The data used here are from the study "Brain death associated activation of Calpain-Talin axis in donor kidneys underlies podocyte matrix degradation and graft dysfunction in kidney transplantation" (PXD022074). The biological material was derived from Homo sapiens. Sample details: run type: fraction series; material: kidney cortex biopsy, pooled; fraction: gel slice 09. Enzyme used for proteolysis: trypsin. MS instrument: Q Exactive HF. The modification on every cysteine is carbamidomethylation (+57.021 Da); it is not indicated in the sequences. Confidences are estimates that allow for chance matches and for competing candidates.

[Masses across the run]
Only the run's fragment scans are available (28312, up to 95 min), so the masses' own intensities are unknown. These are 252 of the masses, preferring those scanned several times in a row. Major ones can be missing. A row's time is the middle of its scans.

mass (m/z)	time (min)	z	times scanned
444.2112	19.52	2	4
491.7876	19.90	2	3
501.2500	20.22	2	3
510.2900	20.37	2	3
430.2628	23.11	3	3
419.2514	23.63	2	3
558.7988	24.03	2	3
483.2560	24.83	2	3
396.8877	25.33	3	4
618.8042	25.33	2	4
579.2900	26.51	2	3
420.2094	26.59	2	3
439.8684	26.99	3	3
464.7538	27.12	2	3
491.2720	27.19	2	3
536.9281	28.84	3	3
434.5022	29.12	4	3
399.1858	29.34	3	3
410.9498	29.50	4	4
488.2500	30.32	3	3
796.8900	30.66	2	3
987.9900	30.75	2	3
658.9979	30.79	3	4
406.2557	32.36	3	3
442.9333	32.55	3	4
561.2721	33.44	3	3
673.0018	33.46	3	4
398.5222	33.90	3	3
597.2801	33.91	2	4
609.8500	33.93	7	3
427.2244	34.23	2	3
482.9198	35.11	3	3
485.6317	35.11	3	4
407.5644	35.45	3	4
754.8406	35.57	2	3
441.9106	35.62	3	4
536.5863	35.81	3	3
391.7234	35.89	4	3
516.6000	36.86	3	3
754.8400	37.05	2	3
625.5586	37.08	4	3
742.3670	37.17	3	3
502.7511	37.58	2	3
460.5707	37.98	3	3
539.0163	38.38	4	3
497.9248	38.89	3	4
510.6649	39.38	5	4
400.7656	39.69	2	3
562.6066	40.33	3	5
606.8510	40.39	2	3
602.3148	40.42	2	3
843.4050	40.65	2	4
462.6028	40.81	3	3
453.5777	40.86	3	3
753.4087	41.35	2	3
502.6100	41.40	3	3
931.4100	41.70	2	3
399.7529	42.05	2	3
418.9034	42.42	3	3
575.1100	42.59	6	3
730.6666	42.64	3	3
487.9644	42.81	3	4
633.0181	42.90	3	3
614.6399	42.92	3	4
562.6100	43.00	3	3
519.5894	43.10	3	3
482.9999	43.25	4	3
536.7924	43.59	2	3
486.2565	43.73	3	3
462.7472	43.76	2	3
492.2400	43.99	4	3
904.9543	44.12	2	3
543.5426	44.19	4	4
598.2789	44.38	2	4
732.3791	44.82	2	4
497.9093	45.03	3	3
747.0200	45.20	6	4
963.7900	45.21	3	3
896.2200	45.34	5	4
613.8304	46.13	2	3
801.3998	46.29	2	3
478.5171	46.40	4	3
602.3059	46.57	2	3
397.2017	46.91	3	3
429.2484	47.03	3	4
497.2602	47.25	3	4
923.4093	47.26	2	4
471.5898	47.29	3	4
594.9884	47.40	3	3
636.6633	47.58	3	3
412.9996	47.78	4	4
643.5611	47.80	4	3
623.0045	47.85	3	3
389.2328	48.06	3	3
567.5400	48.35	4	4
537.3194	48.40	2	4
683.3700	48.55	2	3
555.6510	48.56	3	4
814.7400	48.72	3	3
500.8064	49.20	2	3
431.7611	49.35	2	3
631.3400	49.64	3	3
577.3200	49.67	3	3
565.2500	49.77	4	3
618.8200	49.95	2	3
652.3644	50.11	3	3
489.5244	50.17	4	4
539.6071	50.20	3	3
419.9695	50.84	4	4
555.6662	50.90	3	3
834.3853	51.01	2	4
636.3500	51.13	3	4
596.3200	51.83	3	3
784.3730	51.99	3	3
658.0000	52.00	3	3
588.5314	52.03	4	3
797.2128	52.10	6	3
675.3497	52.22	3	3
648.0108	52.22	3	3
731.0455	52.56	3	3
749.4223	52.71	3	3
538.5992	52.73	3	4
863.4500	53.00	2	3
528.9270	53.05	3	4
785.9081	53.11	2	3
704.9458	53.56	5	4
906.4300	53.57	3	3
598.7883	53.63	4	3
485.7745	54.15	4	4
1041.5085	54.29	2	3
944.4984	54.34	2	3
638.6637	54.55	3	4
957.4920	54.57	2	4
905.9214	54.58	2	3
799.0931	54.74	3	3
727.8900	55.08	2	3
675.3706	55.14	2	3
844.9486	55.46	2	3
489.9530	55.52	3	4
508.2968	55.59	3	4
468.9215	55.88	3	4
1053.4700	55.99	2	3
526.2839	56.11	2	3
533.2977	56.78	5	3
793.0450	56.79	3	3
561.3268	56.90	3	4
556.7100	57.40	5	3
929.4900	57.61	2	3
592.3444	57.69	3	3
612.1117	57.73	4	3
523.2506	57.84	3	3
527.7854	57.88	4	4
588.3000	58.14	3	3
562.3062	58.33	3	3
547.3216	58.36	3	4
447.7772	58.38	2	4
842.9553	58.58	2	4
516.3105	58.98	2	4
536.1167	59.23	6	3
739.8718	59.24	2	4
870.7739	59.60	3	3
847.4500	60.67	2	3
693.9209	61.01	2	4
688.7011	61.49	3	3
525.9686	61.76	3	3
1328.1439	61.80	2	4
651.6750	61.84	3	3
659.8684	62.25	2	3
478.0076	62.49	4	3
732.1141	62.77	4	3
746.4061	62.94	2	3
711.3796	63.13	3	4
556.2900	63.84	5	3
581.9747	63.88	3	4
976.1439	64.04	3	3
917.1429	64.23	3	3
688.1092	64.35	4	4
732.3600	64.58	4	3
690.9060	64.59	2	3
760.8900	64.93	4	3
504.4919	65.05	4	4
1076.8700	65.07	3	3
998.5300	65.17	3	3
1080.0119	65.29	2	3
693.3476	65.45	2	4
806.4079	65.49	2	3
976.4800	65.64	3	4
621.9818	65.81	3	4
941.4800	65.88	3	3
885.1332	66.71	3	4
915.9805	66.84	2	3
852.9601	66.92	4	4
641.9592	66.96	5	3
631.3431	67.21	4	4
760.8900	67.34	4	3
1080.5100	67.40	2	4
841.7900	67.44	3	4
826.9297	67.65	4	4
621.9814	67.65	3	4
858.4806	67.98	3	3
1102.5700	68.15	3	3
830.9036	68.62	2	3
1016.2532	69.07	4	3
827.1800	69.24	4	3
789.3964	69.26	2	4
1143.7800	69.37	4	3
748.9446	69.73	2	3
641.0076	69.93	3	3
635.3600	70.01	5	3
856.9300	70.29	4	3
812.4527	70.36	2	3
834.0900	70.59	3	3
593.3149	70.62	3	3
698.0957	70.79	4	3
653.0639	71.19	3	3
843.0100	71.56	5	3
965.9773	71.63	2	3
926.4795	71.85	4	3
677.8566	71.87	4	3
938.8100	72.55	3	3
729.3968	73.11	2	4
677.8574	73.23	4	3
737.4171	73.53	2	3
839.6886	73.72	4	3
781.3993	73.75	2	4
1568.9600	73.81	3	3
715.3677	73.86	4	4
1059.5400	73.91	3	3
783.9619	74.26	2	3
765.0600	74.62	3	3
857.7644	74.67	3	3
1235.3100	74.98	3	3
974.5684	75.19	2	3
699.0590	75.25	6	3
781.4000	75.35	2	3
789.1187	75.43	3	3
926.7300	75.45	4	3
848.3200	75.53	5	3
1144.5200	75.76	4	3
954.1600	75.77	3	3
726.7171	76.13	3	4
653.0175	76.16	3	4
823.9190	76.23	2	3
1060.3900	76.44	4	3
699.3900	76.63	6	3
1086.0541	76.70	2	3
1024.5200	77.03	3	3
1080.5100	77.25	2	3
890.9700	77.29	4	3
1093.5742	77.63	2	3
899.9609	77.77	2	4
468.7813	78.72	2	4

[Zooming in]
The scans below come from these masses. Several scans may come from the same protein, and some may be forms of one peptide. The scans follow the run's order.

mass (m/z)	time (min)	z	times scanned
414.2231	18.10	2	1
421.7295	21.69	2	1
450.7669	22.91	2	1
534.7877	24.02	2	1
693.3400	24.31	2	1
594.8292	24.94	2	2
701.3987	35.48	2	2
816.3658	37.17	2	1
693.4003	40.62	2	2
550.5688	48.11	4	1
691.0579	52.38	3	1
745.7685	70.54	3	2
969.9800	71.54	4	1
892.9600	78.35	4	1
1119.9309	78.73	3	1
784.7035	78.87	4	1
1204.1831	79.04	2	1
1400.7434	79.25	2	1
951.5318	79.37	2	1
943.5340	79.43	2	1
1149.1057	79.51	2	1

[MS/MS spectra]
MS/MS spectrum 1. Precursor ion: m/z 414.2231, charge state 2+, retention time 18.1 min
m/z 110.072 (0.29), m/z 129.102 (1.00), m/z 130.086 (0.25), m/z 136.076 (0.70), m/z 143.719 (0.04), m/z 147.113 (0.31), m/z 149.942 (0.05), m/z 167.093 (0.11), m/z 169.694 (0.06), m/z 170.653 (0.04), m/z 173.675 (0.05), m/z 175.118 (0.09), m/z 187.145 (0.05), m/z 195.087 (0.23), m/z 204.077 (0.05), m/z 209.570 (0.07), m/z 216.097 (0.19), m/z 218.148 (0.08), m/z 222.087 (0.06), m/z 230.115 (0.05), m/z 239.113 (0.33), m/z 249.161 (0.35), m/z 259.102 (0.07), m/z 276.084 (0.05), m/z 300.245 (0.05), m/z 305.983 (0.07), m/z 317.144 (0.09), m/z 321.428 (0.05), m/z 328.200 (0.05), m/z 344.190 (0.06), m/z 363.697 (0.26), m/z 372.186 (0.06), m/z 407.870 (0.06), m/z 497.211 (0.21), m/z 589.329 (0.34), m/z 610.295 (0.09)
Leading candidate: THGSNIAK (99%)
From: CTTNBP2 N-terminal-like protein (CTTNBP2NL, Q9P2B4)
Annotation: {"H immonium": 110.07, "y_1-H2O": 129.10, "y_1-NH3": 130.09, "y_1": 147.11, "y_2": 218.15, "b_2": 239.11, "int. GSN": 259.10, "y_7++": 363.70, "int. GSNI": 372.19, "b_5": 497.21, "y_6": 589.33, "b_6": 610.30}

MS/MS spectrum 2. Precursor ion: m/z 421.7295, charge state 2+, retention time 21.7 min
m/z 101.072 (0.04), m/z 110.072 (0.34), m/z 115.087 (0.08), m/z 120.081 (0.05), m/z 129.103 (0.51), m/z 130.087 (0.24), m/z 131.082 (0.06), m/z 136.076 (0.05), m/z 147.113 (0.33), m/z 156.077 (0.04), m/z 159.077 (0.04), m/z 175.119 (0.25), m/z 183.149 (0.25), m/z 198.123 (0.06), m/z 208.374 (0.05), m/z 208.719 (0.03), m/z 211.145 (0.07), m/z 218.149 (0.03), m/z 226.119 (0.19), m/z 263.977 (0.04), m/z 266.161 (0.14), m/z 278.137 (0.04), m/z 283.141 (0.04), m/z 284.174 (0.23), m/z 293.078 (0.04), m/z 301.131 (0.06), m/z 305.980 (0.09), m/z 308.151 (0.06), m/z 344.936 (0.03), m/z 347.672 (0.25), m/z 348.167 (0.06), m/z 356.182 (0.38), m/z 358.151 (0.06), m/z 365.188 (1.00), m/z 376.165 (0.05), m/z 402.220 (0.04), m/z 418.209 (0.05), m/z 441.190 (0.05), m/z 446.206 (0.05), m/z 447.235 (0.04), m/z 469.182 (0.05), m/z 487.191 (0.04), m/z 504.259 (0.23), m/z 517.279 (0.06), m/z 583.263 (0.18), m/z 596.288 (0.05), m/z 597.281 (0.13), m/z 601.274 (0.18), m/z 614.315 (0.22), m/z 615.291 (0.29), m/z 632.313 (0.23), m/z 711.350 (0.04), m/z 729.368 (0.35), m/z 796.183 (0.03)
Leading candidate: LPQGYHK (99%)
From: Protein FAM151A (FAM151A, Q8WW52)
Annotation: {"Q immonium": 101.07, "H immonium": 110.07, "y_1-H2O": 129.10, "y_1-NH3": 130.09, "Y immonium": 136.08, "y_1": 147.11, "a_2": 183.15, "int. PQ-CO": 198.12, "b_2": 211.15, "int. PQ": 226.12, "y_2-H2O": 266.16, "int. PQG": 283.14, "y_2": 284.17, "int. YH": 301.13, "y_5-NH3++": 308.15, "int. GYH": 358.15, "y_6++": 365.19, "int. PQGY": 446.21, "y_3": 447.24, "y_4": 504.26, "int. PQGYH": 583.26, "y_5-NH3": 615.29, "y_5": 632.31, "y_6": 729.37}

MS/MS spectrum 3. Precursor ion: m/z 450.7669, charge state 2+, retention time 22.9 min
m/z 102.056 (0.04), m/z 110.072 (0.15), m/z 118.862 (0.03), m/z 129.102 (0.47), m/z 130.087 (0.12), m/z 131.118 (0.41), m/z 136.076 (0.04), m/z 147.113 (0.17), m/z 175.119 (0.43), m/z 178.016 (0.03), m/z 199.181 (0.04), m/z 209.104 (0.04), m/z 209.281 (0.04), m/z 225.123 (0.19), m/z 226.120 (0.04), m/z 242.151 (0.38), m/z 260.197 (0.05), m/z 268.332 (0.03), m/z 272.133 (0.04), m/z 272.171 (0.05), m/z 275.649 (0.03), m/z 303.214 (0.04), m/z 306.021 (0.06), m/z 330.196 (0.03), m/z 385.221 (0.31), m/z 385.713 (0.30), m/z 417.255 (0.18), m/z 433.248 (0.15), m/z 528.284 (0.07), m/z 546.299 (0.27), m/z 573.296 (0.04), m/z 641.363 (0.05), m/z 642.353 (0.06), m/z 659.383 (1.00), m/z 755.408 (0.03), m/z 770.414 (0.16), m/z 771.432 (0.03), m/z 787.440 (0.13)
Leading candidate: LQLENKR (99%)
From: Protein Hook homolog 2 (HOOK2, Q96ED9)
Annotation: {"E immonium": 102.06, "y_1": 175.12, "b_2-NH3": 225.12, "b_2": 242.15, "y_2": 303.21, "y_5++": 330.20, "y_6-H2O++": 385.22, "y_6-NH3++": 385.71, "y_3": 417.26, "y_4-H2O": 528.28, "y_4": 546.30, "y_5-H2O": 641.36, "y_5-NH3": 642.35, "y_5": 659.38, "y_6-NH3": 770.41, "y_6": 787.44}

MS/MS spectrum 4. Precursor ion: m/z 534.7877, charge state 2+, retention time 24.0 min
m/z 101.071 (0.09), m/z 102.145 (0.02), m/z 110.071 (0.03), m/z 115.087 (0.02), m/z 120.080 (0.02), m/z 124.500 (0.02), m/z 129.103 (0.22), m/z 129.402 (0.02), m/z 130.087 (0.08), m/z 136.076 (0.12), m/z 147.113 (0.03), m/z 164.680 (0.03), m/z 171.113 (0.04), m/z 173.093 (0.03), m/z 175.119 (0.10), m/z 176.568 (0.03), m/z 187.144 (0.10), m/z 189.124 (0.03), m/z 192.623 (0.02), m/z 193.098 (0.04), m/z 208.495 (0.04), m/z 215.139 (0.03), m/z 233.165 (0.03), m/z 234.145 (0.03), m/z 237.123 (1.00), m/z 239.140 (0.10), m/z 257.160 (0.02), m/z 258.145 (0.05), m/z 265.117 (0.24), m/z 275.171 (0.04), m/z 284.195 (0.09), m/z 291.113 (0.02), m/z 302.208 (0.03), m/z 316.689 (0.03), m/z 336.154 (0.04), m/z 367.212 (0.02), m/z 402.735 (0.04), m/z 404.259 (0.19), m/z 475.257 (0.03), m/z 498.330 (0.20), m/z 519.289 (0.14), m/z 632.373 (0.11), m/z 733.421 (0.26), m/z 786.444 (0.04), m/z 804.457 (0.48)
Leading candidate: TYATIDKTR (99%)
From: Conserved oligomeric Golgi complex subunit 2 (COG2, Q14746)
Annotation: {"Y immonium": 136.08, "int. AT": 173.09, "y_1": 175.12, "int. TI-CO": 187.14, "int. TI": 215.14, "a_2": 237.12, "b_2": 265.12, "y_5++": 316.69, "b_3": 336.15, "y_6++": 367.21, "y_7++": 402.74, "y_3": 404.26, "y_8-H2O++": 475.26, "y_4": 519.29, "y_5": 632.37, "y_6": 733.42, "y_7-H2O": 786.44, "y_7": 804.46}

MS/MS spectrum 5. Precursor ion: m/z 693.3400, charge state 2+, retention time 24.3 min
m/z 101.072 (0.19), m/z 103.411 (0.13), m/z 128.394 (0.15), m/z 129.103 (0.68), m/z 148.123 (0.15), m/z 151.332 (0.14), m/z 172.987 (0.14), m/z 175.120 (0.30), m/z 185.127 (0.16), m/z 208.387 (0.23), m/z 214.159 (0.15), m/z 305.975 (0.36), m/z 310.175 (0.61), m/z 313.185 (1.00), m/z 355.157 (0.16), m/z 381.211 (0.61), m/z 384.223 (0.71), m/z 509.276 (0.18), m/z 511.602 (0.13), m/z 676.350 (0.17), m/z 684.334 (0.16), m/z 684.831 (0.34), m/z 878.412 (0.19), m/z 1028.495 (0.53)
Leading candidate: no peptide assigned

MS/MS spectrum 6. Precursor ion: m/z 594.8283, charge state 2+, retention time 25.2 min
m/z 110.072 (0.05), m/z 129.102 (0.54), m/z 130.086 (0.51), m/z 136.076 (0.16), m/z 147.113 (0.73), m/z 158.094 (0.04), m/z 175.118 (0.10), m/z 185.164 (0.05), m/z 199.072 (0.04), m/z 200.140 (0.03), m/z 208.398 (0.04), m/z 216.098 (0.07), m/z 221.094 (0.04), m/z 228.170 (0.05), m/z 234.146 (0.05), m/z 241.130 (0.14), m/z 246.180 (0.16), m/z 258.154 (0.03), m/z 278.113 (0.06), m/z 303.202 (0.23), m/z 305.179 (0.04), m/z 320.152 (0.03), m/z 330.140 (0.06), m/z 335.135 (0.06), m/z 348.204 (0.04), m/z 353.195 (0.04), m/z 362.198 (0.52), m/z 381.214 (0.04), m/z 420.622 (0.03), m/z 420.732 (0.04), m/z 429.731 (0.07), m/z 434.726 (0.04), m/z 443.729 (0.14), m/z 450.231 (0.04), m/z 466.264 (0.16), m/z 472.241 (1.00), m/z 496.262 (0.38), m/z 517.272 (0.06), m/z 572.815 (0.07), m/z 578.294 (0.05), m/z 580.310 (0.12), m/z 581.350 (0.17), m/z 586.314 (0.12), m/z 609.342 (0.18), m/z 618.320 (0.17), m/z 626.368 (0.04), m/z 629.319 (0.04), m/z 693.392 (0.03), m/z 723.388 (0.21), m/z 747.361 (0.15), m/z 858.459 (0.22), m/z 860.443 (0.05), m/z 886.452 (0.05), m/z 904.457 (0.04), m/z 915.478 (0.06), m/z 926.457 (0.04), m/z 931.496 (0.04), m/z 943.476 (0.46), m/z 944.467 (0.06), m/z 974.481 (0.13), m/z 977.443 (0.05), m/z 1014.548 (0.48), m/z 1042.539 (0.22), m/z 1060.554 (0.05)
Leading candidate: KVLTEADTPSK (98%)
From: Isoform 5 of EF-hand calcium-binding domain-containing protein 5 (EFCAB5, A4FU69-5) (or a close relative)
Annotation: {"y_1-H2O": 129.10, "y_1-NH3": 130.09, "y_1": 147.11, "b_2": 228.17, "y_2": 234.15, "b_8-H2O++": 420.73, "b_8++": 429.73, "y_9-H2O++": 472.24, "precursor-NH3++": 586.31, "y_6": 618.32, "y_7": 747.36, "b_8": 858.46, "y_9-H2O": 943.48, "y_9-NH3": 944.47, "a_10": 1014.55, "b_10": 1042.54, "y_10": 1060.55}

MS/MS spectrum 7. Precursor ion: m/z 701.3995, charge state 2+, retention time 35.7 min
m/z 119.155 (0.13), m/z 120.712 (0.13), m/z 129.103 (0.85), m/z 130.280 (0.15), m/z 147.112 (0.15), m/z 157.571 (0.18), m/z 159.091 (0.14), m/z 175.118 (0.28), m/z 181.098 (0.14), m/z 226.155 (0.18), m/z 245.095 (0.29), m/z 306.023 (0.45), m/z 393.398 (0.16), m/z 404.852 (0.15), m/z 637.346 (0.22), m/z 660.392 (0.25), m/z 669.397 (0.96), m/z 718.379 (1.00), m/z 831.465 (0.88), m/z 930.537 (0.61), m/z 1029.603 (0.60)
Leading candidate: KPM[+15.9949]VVLGSSALQR (99%)
From: NADH-ubiquinone oxidoreductase 75 kDa subunit, mitochondrial (NDUFS1, P28331)
Annotation: {"y_1": 175.12, "b_2": 226.16, "int. PM[+15.9949]": 245.10, "y_12++": 637.35, "precursor-CH4SO++": 669.40, "y_7": 718.38, "y_8": 831.47, "y_9": 930.54, "y_10": 1029.60}

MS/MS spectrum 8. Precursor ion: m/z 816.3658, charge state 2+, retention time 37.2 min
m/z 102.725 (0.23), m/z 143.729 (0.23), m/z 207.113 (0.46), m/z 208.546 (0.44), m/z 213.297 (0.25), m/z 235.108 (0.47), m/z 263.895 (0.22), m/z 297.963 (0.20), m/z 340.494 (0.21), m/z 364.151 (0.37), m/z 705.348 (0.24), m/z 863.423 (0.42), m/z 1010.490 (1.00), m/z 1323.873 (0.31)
Leading candidate: SFEEEFGTASDKER (90%)
From: Crooked neck-like protein 1 (CRNKL1, Q9BZJ0)
Annotation: {"a_2": 207.11, "b_2": 235.11, "b_3": 364.15, "y_6": 705.35, "y_8": 863.42, "y_9": 1010.49}

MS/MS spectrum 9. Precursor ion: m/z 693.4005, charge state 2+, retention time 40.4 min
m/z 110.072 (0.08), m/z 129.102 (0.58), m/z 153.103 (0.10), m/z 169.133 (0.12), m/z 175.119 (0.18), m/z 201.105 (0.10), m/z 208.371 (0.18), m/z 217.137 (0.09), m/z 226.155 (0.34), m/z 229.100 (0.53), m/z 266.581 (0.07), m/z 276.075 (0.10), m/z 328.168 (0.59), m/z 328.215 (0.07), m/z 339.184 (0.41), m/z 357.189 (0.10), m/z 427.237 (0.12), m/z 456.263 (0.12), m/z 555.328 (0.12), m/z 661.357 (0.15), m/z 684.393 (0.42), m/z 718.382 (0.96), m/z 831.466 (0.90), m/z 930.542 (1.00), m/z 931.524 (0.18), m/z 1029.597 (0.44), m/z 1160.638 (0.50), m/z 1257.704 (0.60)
Relative to scan 7, the neutral mass is about 16.00 Da lighter. Shared peaks include scan 7's b_2, y_1, y_7, y_8, y_9 and y_10.
Leading candidate: KPMVVLGSSALQR (99%)
From: NADH-ubiquinone oxidoreductase 75 kDa subunit, mitochondrial (NDUFS1, P28331)
Annotation: {"y_1": 175.12, "int. PM-CO": 201.11, "b_2": 226.16, "int. PM": 229.10, "int. PMV": 328.17, "b_3-H2O": 339.18, "b_3": 357.19, "int. PMVV": 427.24, "b_4": 456.26, "b_5": 555.33, "y_6": 661.36, "precursor-H2O++": 684.39, "y_7": 718.38, "y_8": 831.47, "y_9": 930.54, "y_10": 1029.60, "y_11": 1160.64, "y_12": 1257.70}

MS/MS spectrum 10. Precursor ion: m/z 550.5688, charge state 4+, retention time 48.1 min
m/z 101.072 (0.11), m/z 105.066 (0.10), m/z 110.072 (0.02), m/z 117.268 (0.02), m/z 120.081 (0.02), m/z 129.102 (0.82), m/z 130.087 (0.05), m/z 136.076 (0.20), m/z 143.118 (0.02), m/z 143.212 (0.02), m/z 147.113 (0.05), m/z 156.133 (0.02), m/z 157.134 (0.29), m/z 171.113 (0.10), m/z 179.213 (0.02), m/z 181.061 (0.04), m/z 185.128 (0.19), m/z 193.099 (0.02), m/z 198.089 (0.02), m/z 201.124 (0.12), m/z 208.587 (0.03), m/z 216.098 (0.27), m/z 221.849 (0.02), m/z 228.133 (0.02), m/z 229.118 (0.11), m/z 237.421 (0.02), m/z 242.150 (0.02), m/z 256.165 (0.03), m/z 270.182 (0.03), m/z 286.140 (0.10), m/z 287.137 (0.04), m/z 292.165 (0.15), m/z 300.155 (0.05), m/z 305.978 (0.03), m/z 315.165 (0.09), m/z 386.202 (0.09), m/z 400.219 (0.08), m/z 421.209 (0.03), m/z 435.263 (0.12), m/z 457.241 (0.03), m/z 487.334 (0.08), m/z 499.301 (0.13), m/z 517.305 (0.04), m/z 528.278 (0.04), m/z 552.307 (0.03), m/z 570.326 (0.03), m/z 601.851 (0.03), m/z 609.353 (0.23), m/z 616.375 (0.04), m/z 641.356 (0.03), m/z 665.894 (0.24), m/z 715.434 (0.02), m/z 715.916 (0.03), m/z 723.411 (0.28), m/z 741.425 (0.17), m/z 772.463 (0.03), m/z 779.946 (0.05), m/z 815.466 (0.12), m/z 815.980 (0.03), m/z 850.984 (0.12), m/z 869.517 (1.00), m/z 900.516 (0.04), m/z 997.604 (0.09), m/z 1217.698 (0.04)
Leading candidate: IASQVAALDLGYKPGVEAIRK (99%)
From: NADH-ubiquinone oxidoreductase 75 kDa subunit, mitochondrial (NDUFS1, P28331)
Annotation: {"Q immonium": 101.07, "y_1-H2O": 129.10, "y_1-NH3": 130.09, "Y immonium": 136.08, "int. VA-CO": 143.12, "y_1": 147.11, "a_2": 157.13, "int. VA": 171.11, "b_2": 185.13, "int. SQ-H2O": 198.09, "int. LD-CO": 201.12, "int. SQ": 216.10, "int. QV": 228.13, "int. LD": 229.12, "int. VAA": 242.15, "int. AAL": 256.17, "int. DLG": 286.14, "int. YK": 292.17, "int. ALD": 300.16, "int. SQV": 315.17, "int. ASQV": 386.20, "b_4": 400.22, "y_8++": 435.26, "y_4": 487.33, "b_6-H2O": 552.31, "b_6": 570.33, "y_11++": 609.35, "y_5": 616.38, "b_7": 641.36, "y_12++": 665.89, "y_6": 715.43, "y_13++": 723.41, "y_7": 772.46, "y_14++": 779.95, "y_15++": 815.47, "y_16++": 850.98, "y_8": 869.52, "y_17++": 900.52, "y_9": 997.60, "y_11": 1217.70}

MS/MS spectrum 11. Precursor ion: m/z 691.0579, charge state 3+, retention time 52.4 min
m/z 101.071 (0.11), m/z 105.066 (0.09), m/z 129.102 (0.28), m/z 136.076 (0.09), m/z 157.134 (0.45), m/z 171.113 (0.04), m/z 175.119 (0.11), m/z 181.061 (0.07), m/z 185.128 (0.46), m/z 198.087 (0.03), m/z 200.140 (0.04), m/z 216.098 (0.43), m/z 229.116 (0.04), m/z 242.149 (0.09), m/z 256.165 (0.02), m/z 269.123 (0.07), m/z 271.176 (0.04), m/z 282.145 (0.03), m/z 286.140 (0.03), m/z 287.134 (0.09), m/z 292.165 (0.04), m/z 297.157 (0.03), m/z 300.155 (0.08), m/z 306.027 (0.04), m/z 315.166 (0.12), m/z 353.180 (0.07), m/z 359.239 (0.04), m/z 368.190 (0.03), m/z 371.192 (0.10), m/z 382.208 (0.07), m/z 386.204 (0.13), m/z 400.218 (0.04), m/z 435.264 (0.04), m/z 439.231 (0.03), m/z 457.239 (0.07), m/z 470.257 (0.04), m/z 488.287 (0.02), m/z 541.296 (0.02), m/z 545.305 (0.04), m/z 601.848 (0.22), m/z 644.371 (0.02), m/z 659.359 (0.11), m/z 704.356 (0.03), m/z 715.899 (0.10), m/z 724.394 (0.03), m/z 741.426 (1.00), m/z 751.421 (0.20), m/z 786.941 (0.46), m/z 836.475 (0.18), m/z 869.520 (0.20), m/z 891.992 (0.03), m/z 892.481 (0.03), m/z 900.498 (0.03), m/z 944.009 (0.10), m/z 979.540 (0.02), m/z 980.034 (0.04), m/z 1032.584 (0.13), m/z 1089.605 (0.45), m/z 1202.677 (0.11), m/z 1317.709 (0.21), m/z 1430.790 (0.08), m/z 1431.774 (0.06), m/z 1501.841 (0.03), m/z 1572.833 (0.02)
Against scan 10, this peptide measures about 128.09 Da lighter. Recurring here: scan 10's b_2 and b_4. Shifted by that mass: that scan's y_4 to 359.24 (y_3 here), y_5 to 488.29 (y_4 here), y_7 to 644.37 (y_6 here), y_8 to 741.43 (y_7 here), y_9 to 869.52 (y_8 here).
Leading candidate: IASQVAALDLGYKPGVEAIR (99%)
From: NADH-ubiquinone oxidoreductase 75 kDa subunit, mitochondrial (NDUFS1, P28331)
Annotation: {"Q immonium": 101.07, "Y immonium": 136.08, "a_2": 157.13, "int. VA": 171.11, "y_1": 175.12, "b_2": 185.13, "int. SQ-H2O": 198.09, "int. SQ": 216.10, "int. LD": 229.12, "int. VAA": 242.15, "int. AAL": 256.17, "int. ASQ-H2O": 269.12, "y_2-NH3": 271.18, "int. DLG": 286.14, "int. ASQ": 287.13, "int. YK": 292.17, "int. SQV-H2O": 297.16, "int. ALD": 300.16, "int. SQV": 315.17, "y_3": 359.24, "int. AALD": 371.19, "b_4-H2O": 382.21, "int. ASQV": 386.20, "b_4": 400.22, "y_8++": 435.26, "y_4": 488.29, "y_10++": 545.31, "y_11++": 601.85, "y_6": 644.37, "y_12++": 659.36, "y_13++": 715.90, "y_7-NH3": 724.39, "y_7": 741.43, "y_14++": 751.42, "y_15++": 786.94, "y_16++": 836.48, "y_8": 869.52, "y_17-NH3++": 891.99, "b_18++": 892.48, "y_17++": 900.50, "y_18++": 944.01, "y_19++": 979.54, "y_19++ isotope": 980.03, "y_9": 1032.58, "y_10": 1089.61, "y_11": 1202.68, "y_12": 1317.71, "y_13": 1430.79, "y_14": 1501.84}

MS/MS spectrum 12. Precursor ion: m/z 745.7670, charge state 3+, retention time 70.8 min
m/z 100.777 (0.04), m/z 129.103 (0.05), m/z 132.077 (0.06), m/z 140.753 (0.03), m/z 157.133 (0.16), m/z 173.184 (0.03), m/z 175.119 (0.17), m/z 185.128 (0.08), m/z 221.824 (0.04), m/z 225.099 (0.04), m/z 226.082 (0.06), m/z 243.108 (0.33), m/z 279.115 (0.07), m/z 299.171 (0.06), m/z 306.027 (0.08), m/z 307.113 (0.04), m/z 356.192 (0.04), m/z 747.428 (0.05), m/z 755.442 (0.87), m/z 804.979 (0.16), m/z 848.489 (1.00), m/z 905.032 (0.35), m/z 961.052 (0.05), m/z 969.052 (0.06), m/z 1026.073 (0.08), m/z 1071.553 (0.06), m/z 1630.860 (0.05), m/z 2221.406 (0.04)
Leading candidate: ALNQLSVPLGQLREEVLSLR (90%)
From: Conserved oligomeric Golgi complex subunit 2 (COG2, Q14746)
Annotation: {"a_2": 157.13, "y_1": 175.12, "b_2": 185.13, "int. NQ": 243.11, "b_3": 299.17, "int. LNQ": 356.19, "y_13++": 755.44, "y_14++": 804.98, "y_15++": 848.49, "y_16++": 905.03, "y_17++": 969.05, "y_18++": 1026.07}

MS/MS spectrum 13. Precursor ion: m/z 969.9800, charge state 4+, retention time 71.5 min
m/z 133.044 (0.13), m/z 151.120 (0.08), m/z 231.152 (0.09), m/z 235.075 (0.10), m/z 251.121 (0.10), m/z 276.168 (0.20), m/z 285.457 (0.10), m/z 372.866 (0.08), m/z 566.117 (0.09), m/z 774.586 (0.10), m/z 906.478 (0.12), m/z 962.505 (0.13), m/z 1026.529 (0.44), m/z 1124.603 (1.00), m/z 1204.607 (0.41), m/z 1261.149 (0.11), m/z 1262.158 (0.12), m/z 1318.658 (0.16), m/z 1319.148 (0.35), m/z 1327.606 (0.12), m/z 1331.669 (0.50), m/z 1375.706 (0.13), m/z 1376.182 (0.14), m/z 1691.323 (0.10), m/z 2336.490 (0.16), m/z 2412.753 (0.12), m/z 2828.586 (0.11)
Leading candidate: M[+15.9949]FMSELSGNIIDICPVGALTSKPYAFTARPWETR picked at isotope +2 (25%); else MFM[+15.9949]SELSGNIIDICPVGALTSKPYAFTARPWETR picked at isotope +2 (25%); else M[+15.9949]FMSELSGN[+0.9840]IIDICPVGALTSKPYAFTARPWETR picked at isotope +1 (5%)
From: NADH-ubiquinone oxidoreductase 75 kDa subunit, mitochondrial (NDUFS1, P28331), if the peptide is right
Annotation for the leading candidate: {"C(cam) immonium": 133.04, "y_2": 276.17, "y_16++": 962.51, "y_18++": 1026.53, "y_20++": 1124.60, "y_21++": 1204.61, "y_22++": 1261.15, "y_23++": 1318.66}

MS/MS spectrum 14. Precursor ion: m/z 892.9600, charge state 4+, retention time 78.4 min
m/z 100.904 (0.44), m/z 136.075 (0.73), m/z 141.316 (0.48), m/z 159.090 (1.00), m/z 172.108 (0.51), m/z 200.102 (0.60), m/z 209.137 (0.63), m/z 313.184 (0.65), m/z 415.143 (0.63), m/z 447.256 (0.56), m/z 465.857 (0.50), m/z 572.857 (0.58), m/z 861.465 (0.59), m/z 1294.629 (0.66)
Leading candidate: QAIIQQWLEGTLSESTHKYYETVSDVLNSVK picked at isotope +2 (55%)
From: Conserved oligomeric Golgi complex subunit 2 (COG2, Q14746), if the peptide is right
Annotation: {"Y immonium": 136.08, "W immonium": 159.09, "a_2": 172.11, "b_2": 200.10, "b_3": 313.18, "y_4": 447.26, "y_8": 861.47}

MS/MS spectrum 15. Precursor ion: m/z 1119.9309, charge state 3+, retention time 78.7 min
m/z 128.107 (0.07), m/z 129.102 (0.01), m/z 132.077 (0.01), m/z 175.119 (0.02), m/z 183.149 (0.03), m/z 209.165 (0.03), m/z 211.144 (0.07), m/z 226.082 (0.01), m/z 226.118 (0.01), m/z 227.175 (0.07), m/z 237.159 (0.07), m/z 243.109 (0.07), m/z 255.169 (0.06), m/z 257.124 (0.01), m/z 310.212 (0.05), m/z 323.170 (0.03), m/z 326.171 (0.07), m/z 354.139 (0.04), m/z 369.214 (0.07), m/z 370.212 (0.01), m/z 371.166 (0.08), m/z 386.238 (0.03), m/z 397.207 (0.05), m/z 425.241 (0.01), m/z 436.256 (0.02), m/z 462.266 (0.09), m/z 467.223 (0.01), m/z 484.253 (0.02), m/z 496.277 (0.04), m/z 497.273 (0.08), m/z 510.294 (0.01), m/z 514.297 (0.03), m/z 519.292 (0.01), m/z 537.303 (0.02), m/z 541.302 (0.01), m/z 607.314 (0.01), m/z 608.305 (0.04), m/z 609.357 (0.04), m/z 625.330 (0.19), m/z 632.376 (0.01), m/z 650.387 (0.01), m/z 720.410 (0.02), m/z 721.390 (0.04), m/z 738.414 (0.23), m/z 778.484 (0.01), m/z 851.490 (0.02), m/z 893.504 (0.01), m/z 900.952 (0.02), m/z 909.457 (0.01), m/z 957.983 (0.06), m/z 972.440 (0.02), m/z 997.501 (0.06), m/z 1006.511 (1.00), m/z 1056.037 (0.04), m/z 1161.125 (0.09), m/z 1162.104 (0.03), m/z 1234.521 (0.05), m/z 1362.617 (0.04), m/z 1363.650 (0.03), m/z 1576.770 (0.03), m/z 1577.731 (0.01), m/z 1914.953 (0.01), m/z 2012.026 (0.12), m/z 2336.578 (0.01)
Leading candidate: [+42.0106]-LVNQQLLADPLVPPQLTIKDFYMTDSISR (85%)
From: NADH-ubiquinone oxidoreductase 75 kDa subunit, mitochondrial (NDUFS1, P28331)
Annotation: {"a_1": 128.11, "y_1": 175.12, "int. PL-CO": 183.15, "int. PL": 211.14, "int. PQ": 226.12, "a_2": 227.18, "b_2-H2O": 237.16, "int. NQ": 243.11, "b_2": 255.17, "int. QQ": 257.12, "int. PLV": 310.21, "int. PPQ": 323.17, "int. DPL": 326.17, "b_3": 369.21, "int. NQQ": 371.17, "int. LADP": 397.21, "int. DPLV": 425.24, "int. PPQL": 436.26, "y_4": 462.27, "int. NQQL": 484.25, "b_4": 497.27, "int. PPQLT": 537.30, "b_5-H2O": 607.31, "b_5-NH3": 608.31, "b_5": 625.33, "int. PLVPPQ": 632.38, "int. PPQLTI": 650.39, "b_6-H2O": 720.41, "b_6-NH3": 721.39, "b_6": 738.41, "b_7": 851.49, "y_15-NH3++": 900.95, "y_15++": 909.46, "y_16++": 957.98, "y_8": 972.44, "y_17-H2O++": 997.50, "y_17++": 1006.51, "y_18++": 1056.04, "y_20++": 1161.13, "y_10": 1234.52, "y_11": 1362.62, "y_13": 1576.77, "y_16": 1914.95, "y_17": 2012.03}

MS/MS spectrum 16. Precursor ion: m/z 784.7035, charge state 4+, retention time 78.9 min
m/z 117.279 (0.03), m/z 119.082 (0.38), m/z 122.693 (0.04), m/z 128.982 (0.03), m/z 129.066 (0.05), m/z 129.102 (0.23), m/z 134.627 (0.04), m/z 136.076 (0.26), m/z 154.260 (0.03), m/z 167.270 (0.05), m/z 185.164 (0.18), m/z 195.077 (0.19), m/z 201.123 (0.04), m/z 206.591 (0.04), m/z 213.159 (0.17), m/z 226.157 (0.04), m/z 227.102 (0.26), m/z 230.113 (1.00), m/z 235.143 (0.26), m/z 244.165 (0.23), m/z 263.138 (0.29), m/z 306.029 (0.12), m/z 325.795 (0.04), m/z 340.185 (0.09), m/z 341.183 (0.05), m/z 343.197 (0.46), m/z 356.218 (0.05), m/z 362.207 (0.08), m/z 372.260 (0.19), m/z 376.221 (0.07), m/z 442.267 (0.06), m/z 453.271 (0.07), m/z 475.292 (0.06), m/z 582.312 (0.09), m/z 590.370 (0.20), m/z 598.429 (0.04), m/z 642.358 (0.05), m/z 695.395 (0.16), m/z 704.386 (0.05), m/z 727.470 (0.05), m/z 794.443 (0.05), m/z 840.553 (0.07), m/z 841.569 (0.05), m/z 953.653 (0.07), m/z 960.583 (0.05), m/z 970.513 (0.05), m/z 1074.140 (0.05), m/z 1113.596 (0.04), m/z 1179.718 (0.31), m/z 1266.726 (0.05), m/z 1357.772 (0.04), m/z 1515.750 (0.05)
Leading candidate: TQLVYVVADLDKLQEQLPELLEIIKPK (90%)
From: Conserved oligomeric Golgi complex subunit 2 (COG2, Q14746)
Annotation: {"y_1-H2O": 129.10, "Y immonium": 136.08, "int. LV-CO": 185.16, "int. LV": 213.16, "y_2-H2O": 226.16, "int. PE": 227.10, "b_2": 230.11, "int. VY-CO": 235.14, "y_2": 244.17, "int. VY": 263.14, "int. LPE": 340.19, "b_3": 343.20, "int. ELL": 356.22, "int. VYV": 362.21, "y_3": 372.26, "int. LVY": 376.22, "b_4": 442.27, "int. LPEL": 453.27, "int. LVYV": 475.29, "int. PELLE": 582.31, "y_10++": 590.37, "y_5": 598.43, "int. PELLEI": 695.40, "y_6": 727.47, "y_7": 840.55, "b_17-NH3++": 970.51, "y_18++": 1074.14}

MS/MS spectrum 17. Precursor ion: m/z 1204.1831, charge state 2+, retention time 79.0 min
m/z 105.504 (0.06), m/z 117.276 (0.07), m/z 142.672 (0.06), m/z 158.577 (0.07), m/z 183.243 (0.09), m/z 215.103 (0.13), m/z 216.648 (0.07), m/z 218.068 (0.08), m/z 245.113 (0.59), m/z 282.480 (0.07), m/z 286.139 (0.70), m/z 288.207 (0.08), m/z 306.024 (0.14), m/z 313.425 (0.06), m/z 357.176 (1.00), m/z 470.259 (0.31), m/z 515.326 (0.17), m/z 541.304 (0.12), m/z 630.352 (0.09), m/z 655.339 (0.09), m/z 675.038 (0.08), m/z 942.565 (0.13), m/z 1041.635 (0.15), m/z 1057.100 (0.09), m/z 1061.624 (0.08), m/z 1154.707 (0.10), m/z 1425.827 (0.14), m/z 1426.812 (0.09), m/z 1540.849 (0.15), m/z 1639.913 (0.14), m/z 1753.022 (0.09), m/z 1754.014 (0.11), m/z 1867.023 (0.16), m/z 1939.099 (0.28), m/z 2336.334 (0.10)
Leading candidate: DVAAIAGGLVDAEALVALKDLLNR (99%)
From: NADH-ubiquinone oxidoreductase 75 kDa subunit, mitochondrial (NDUFS1, P28331)
Annotation: {"b_2": 215.10, "b_3": 286.14, "b_4": 357.18, "b_5": 470.26, "y_4": 515.33, "b_6": 541.30, "y_5": 630.35, "b_8": 655.34, "y_8": 942.57, "y_9": 1041.64, "y_21++": 1061.62, "y_10": 1154.71, "y_13": 1425.83, "y_14": 1540.85, "y_15": 1639.91, "y_16": 1753.02, "y_16 isotope": 1754.01, "y_18": 1867.02}

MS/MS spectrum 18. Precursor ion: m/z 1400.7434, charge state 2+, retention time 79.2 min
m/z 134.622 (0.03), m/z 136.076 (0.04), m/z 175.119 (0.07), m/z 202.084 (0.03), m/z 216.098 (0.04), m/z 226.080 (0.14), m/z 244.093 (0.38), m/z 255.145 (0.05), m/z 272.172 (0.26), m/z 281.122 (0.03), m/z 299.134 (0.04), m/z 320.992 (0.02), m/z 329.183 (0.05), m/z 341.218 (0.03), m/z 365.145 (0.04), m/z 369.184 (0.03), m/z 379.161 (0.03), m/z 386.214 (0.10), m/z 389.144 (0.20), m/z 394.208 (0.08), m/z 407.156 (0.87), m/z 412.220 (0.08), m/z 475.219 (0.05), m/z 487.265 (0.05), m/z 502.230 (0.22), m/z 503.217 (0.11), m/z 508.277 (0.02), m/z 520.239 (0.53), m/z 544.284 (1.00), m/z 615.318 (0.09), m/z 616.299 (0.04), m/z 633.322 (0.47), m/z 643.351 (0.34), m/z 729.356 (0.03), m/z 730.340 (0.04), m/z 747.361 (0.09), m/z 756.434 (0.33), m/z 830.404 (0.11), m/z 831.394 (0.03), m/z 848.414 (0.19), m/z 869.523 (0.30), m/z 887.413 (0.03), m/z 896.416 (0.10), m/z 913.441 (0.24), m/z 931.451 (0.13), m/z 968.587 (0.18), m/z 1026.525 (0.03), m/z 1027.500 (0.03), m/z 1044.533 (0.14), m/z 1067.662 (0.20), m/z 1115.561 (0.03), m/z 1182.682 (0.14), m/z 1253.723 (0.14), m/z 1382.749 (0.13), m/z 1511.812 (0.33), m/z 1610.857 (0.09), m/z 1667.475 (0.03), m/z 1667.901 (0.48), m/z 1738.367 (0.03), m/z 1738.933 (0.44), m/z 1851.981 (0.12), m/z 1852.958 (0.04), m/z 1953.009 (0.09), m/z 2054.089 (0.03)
Leading candidate: [+42.0106]-SNYLLNTTIAGVEEADVVLLVGTNPR (85%)
From: NADH-ubiquinone oxidoreductase 75 kDa subunit, mitochondrial (NDUFS1, P28331)
Annotation: {"Y immonium": 136.08, "y_1": 175.12, "a_2": 216.10, "b_2-H2O": 226.08, "b_2": 244.09, "y_2-NH3": 255.15, "y_2": 272.17, "int. LNT": 329.18, "int. LLN": 341.22, "y_3-NH3": 369.18, "a_3": 379.16, "y_3": 386.21, "b_3-H2O": 389.14, "b_3": 407.16, "y_4": 487.27, "b_4-H2O": 502.23, "b_4-NH3": 503.22, "b_4": 520.24, "y_5": 544.28, "b_5-H2O": 615.32, "b_5-NH3": 616.30, "b_5": 633.32, "y_6": 643.35, "b_6-H2O": 729.36, "b_6-NH3": 730.34, "b_6": 747.36, "y_7": 756.43, "b_7-H2O": 830.40, "b_7-NH3": 831.39, "b_7": 848.41, "y_8": 869.52, "b_8-H2O": 931.45, "y_9": 968.59, "b_9-H2O": 1044.53, "y_10": 1067.66, "b_10-H2O": 1115.56, "y_11": 1182.68, "y_12": 1253.72, "y_13": 1382.75, "y_14": 1511.81, "y_15": 1610.86, "y_16": 1667.90, "y_17": 1738.93, "y_20": 2054.09}

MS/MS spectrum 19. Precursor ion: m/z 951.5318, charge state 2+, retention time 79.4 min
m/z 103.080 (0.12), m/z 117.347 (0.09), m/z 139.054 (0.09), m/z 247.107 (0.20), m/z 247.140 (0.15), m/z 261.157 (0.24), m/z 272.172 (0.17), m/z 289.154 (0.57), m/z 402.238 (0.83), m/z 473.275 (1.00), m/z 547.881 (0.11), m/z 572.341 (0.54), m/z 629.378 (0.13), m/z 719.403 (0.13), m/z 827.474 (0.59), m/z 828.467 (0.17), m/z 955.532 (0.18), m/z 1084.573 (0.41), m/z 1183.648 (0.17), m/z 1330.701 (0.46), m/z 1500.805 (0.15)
Leading candidate: [+42.0106]-VFLAVFVEQPTPFLPR (90%)
From: Multifunctional procollagen lysine hydroxylase and glycosyltransferase LH3 (PLOD3, O60568)
Annotation: {"a_2": 261.16, "y_2": 272.17, "b_2": 289.15, "b_3": 402.24, "b_4": 473.28, "b_5": 572.34, "y_5": 629.38, "b_6": 719.40, "y_7": 827.47, "y_8": 955.53, "y_9": 1084.57, "y_10": 1183.65, "y_11": 1330.70, "y_13": 1500.81}

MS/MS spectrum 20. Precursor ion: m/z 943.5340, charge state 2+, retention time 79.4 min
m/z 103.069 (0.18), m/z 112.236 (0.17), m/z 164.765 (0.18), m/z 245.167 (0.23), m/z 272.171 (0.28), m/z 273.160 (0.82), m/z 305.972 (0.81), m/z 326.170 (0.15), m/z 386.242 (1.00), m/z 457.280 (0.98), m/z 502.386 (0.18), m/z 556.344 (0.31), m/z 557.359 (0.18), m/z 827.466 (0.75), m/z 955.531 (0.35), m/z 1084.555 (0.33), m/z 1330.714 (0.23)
Leading candidate: [+26.0157]-VFLAVFVEQPTPFLPR (40%)
From: Multifunctional procollagen lysine hydroxylase and glycosyltransferase LH3 (PLOD3, O60568), if the peptide is right
Annotation: {"a_2": 245.17, "y_2": 272.17, "b_2": 273.16, "b_3": 386.24, "b_4": 457.28, "b_5": 556.34, "y_7": 827.47, "y_8": 955.53, "y_11": 1330.71}

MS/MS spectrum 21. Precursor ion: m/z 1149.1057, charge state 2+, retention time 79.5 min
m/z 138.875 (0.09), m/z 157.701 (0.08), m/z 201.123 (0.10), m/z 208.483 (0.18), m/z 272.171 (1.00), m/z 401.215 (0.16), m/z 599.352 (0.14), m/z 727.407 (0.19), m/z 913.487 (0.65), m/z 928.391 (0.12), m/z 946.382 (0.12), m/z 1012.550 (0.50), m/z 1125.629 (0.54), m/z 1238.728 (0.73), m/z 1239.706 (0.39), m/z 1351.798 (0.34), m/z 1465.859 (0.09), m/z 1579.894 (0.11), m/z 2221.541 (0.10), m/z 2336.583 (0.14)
Leading candidate: DLGSDETDLILLVWQVVEPR (99%)
From: Epithelial splicing regulatory protein 2 (ESRP2, Q9H6T0)
Annotation: {"a_2": 201.12, "y_2": 272.17, "y_3": 401.22, "y_5": 599.35, "y_6": 727.41, "y_7": 913.49, "b_9-H2O": 928.39, "b_9": 946.38, "y_8": 1012.55, "y_9": 1125.63, "y_10": 1238.73, "y_11": 1351.80, "y_13": 1579.89}

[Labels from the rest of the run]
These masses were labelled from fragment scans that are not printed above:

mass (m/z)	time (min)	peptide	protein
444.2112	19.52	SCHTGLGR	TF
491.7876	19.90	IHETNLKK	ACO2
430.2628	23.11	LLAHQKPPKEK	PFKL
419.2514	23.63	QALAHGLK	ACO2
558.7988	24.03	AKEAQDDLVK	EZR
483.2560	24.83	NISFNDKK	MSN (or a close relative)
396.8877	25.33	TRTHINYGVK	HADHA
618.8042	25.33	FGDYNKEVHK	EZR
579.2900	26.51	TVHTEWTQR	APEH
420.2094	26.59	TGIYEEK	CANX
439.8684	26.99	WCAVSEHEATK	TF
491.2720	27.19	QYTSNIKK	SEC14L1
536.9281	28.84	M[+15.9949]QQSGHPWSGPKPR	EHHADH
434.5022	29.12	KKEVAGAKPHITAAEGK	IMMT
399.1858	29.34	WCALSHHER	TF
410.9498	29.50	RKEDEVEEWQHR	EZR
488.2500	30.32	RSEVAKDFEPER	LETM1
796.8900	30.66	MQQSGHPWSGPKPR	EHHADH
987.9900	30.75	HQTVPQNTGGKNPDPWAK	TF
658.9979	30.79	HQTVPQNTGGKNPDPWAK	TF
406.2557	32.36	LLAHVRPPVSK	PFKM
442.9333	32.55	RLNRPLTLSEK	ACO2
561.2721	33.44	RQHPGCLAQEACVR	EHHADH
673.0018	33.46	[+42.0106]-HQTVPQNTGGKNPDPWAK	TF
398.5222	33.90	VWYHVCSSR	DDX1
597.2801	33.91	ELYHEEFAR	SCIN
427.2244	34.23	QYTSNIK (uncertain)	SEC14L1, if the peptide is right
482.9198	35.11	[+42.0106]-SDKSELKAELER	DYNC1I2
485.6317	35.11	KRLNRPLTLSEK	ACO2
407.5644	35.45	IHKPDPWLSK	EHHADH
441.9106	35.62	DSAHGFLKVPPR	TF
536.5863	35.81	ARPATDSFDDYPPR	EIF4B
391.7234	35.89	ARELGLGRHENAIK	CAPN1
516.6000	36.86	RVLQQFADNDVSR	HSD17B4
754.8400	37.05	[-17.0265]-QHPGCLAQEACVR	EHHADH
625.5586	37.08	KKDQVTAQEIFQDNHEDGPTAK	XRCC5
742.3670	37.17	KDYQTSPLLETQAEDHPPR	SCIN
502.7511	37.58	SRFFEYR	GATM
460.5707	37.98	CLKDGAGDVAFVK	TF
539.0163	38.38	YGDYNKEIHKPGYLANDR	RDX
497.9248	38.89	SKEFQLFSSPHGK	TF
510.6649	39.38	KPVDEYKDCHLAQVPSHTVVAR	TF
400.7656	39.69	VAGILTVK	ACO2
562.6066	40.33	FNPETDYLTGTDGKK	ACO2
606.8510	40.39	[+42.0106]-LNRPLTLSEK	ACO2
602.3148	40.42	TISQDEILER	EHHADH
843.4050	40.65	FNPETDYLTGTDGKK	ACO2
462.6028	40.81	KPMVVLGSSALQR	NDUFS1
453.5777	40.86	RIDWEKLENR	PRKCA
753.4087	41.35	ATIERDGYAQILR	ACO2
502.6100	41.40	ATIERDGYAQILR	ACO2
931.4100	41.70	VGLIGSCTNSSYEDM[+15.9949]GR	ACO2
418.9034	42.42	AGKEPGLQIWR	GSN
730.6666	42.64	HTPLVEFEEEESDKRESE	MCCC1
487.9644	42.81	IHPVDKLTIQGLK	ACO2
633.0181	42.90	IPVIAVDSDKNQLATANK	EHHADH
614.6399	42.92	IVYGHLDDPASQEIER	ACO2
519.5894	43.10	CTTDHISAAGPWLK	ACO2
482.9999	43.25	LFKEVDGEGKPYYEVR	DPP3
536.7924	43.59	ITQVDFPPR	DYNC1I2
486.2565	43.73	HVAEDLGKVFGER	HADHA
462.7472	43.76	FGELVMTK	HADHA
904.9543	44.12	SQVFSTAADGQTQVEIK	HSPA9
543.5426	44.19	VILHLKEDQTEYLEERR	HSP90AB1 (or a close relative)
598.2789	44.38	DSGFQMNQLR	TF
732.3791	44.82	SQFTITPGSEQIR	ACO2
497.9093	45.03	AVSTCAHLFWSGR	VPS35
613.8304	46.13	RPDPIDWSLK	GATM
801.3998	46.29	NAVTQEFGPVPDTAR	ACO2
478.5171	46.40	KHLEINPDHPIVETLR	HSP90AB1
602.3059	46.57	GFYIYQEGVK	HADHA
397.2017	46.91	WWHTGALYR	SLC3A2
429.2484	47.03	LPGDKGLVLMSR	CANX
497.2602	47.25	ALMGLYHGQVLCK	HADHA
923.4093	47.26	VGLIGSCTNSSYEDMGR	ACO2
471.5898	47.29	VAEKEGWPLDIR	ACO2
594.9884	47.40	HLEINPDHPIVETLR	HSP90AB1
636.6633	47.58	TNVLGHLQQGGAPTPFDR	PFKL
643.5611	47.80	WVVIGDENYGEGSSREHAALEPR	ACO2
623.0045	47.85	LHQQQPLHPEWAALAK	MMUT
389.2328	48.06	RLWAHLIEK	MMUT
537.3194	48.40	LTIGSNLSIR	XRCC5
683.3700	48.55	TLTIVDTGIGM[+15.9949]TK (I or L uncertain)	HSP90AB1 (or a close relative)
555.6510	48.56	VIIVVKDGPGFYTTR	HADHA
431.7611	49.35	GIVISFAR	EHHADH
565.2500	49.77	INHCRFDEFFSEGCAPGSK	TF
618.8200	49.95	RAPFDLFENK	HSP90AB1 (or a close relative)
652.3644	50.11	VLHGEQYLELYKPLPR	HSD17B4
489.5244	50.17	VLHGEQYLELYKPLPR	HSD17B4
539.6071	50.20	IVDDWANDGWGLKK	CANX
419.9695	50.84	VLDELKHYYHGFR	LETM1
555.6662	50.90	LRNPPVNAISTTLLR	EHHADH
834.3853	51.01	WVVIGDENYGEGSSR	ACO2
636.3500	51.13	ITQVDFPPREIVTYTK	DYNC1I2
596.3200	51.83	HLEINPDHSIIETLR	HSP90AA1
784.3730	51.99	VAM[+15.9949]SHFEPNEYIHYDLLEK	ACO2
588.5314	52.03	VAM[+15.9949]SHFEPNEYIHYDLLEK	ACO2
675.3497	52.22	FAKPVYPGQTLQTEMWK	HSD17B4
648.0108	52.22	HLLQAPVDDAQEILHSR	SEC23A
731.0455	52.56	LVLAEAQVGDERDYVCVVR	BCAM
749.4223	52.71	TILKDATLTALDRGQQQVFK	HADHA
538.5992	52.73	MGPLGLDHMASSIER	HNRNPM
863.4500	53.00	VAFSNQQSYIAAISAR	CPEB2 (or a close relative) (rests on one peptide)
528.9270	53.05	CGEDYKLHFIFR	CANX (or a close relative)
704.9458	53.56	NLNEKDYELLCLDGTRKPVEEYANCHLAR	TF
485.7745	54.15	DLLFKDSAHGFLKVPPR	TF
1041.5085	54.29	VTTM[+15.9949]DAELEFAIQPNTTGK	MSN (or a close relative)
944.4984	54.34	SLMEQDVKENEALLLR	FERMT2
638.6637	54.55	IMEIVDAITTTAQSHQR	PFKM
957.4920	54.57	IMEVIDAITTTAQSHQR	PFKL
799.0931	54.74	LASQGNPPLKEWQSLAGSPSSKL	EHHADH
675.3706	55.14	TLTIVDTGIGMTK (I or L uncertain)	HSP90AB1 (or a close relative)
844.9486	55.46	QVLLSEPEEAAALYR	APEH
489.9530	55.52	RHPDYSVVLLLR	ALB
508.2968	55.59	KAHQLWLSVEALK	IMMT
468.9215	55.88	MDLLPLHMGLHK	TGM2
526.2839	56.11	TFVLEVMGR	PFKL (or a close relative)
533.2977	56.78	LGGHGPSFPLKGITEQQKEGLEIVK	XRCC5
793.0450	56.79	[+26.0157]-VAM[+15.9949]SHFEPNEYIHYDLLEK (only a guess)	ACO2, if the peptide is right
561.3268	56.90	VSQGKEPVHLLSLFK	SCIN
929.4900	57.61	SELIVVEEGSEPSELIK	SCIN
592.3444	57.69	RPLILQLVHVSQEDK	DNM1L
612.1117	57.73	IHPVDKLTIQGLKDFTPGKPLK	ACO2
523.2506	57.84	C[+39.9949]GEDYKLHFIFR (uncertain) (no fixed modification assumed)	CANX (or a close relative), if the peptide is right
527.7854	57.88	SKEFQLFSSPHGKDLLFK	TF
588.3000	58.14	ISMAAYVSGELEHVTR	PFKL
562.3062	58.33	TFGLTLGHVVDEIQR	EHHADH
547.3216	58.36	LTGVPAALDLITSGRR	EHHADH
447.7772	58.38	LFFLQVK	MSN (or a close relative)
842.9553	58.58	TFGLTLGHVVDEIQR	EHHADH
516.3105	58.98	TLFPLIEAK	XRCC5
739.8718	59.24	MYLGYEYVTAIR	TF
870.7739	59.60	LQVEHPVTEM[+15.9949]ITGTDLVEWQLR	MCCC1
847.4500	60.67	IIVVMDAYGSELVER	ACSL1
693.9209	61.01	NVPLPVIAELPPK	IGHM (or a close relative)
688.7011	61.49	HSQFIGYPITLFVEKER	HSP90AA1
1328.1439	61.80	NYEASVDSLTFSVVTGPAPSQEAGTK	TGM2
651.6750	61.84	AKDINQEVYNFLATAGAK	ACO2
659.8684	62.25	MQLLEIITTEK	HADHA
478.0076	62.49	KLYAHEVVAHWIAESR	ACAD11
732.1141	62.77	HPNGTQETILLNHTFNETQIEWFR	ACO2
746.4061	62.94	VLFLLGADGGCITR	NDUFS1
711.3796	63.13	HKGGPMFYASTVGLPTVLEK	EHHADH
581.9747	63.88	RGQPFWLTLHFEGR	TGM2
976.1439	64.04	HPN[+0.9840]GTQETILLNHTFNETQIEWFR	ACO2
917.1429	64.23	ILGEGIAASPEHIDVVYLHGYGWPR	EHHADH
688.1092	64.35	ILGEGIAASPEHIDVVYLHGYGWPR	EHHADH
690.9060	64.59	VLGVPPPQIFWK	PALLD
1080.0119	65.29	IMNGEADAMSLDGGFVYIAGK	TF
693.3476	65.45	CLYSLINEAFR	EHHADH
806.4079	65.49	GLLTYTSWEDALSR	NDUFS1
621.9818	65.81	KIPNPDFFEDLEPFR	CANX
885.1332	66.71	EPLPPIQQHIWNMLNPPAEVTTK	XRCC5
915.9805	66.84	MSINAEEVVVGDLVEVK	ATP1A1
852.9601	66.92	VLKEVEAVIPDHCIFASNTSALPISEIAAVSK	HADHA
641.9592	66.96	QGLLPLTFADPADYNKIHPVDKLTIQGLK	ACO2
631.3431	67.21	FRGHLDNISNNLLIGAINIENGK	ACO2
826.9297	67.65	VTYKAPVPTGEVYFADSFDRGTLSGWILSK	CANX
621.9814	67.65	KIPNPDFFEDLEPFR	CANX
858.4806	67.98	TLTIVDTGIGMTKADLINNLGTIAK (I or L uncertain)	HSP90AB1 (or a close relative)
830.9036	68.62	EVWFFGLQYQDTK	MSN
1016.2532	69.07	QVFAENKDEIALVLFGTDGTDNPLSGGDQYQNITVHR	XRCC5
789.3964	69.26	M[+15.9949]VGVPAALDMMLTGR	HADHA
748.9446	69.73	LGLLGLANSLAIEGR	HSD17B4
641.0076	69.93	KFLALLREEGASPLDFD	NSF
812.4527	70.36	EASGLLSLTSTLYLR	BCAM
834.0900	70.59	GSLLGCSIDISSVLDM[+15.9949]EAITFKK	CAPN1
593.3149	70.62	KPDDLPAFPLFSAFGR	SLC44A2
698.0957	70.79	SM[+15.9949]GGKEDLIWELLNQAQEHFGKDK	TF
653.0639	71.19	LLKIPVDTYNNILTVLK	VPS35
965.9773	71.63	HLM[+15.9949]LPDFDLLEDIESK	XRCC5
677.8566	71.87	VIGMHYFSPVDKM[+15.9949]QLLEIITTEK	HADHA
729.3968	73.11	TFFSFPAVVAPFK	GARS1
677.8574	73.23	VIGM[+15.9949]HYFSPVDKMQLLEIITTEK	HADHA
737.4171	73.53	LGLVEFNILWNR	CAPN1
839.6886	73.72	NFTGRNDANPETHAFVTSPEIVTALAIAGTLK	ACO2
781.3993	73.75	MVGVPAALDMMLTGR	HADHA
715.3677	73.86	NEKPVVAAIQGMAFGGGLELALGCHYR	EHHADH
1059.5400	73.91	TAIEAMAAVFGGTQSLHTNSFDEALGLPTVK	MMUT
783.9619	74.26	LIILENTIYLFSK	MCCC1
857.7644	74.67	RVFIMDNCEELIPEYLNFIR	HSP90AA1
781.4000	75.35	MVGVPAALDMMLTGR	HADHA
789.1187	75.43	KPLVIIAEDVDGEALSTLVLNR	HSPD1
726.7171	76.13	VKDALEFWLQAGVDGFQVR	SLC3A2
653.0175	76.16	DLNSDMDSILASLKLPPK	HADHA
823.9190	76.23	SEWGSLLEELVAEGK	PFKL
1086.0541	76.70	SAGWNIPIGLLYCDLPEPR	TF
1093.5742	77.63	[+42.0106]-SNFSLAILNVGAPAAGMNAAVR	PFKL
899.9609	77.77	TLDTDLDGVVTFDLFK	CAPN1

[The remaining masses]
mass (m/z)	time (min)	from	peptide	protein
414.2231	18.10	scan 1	THGSNIAK	CTTNBP2NL
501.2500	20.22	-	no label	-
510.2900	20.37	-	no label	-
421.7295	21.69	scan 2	LPQGYHK	FAM151A
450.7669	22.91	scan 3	LQLENKR	HOOK2
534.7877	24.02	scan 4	TYATIDKTR	COG2
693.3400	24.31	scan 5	no label	-
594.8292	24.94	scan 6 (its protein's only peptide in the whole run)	KVLTEADTPSK	EFCAB5 (or a close relative) (rests on one peptide)
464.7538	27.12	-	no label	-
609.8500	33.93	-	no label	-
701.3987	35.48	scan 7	KPM[+15.9949]VVLGSSALQR	NDUFS1
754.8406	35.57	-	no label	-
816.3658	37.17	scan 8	SFEEEFGTASDKER	CRNKL1
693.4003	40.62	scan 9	KPMVVLGSSALQR	NDUFS1
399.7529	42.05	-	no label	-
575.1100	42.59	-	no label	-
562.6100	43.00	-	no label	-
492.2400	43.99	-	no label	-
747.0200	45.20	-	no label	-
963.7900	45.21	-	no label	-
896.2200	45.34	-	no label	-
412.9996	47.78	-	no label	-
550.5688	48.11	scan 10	IASQVAALDLGYKPGVEAIRK	NDUFS1
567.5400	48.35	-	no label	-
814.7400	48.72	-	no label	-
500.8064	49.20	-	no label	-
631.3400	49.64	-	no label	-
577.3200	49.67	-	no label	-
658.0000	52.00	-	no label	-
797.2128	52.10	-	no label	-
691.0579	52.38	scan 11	IASQVAALDLGYKPGVEAIR	NDUFS1
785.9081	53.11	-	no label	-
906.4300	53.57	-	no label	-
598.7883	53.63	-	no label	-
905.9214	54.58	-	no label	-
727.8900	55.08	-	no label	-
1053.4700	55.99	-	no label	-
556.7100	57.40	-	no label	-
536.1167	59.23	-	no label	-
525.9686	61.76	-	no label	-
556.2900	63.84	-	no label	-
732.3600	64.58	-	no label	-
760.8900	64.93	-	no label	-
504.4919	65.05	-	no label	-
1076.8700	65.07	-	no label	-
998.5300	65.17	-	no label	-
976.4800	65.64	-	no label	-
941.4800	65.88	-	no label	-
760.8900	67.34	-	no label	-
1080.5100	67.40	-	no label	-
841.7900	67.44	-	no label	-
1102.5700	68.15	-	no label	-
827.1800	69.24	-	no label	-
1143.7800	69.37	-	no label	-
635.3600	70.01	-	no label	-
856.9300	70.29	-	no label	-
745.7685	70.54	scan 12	ALNQLSVPLGQLREEVLSLR	COG2
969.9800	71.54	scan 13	M[+15.9949]FMSELSGNIIDICPVGALTSKPYAFTARPWETR picked at isotope +2 (only a guess)	NDUFS1, if the peptide is right
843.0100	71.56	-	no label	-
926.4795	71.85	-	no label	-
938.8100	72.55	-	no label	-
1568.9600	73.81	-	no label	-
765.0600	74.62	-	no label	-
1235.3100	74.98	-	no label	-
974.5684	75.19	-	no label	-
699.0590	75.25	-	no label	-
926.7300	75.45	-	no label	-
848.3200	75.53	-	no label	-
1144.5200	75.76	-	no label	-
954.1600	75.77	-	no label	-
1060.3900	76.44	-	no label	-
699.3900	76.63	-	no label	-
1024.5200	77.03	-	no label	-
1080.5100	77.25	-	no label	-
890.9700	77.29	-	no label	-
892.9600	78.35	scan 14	QAIIQQWLEGTLSESTHKYYETVSDVLNSVK picked at isotope +2 (uncertain)	COG2, if the peptide is right
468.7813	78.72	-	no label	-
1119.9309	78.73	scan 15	[+42.0106]-LVNQQLLADPLVPPQLTIKDFYMTDSISR	NDUFS1
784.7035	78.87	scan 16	TQLVYVVADLDKLQEQLPELLEIIKPK	COG2
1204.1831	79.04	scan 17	DVAAIAGGLVDAEALVALKDLLNR	NDUFS1
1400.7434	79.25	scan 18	[+42.0106]-SNYLLNTTIAGVEEADVVLLVGTNPR	NDUFS1
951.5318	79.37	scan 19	[+42.0106]-VFLAVFVEQPTPFLPR	PLOD3
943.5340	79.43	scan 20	[+26.0157]-VFLAVFVEQPTPFLPR (only a guess)	PLOD3, if the peptide is right
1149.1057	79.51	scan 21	DLGSDETDLILLVWQVVEPR	ESRP2

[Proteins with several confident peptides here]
- Scans 4, 12 and 16: 3 peptides of Conserved oligomeric Golgi complex subunit 2 (COG2, Q14746). These scans cover residues 84-103, 233-241 and 511-537 of its 738 residues. Scan 14 may belong here too.
- Scans 7, 9, 10, 11, 15, 17 and 18: 6 peptides of NADH-ubiquinone oxidoreductase 75 kDa subunit, mitochondrial (NDUFS1, P28331). These scans cover residues 337-360, 383-408, 471-483, 519-539 and 674-702 of its 727 residues. Scan 13 may belong here too.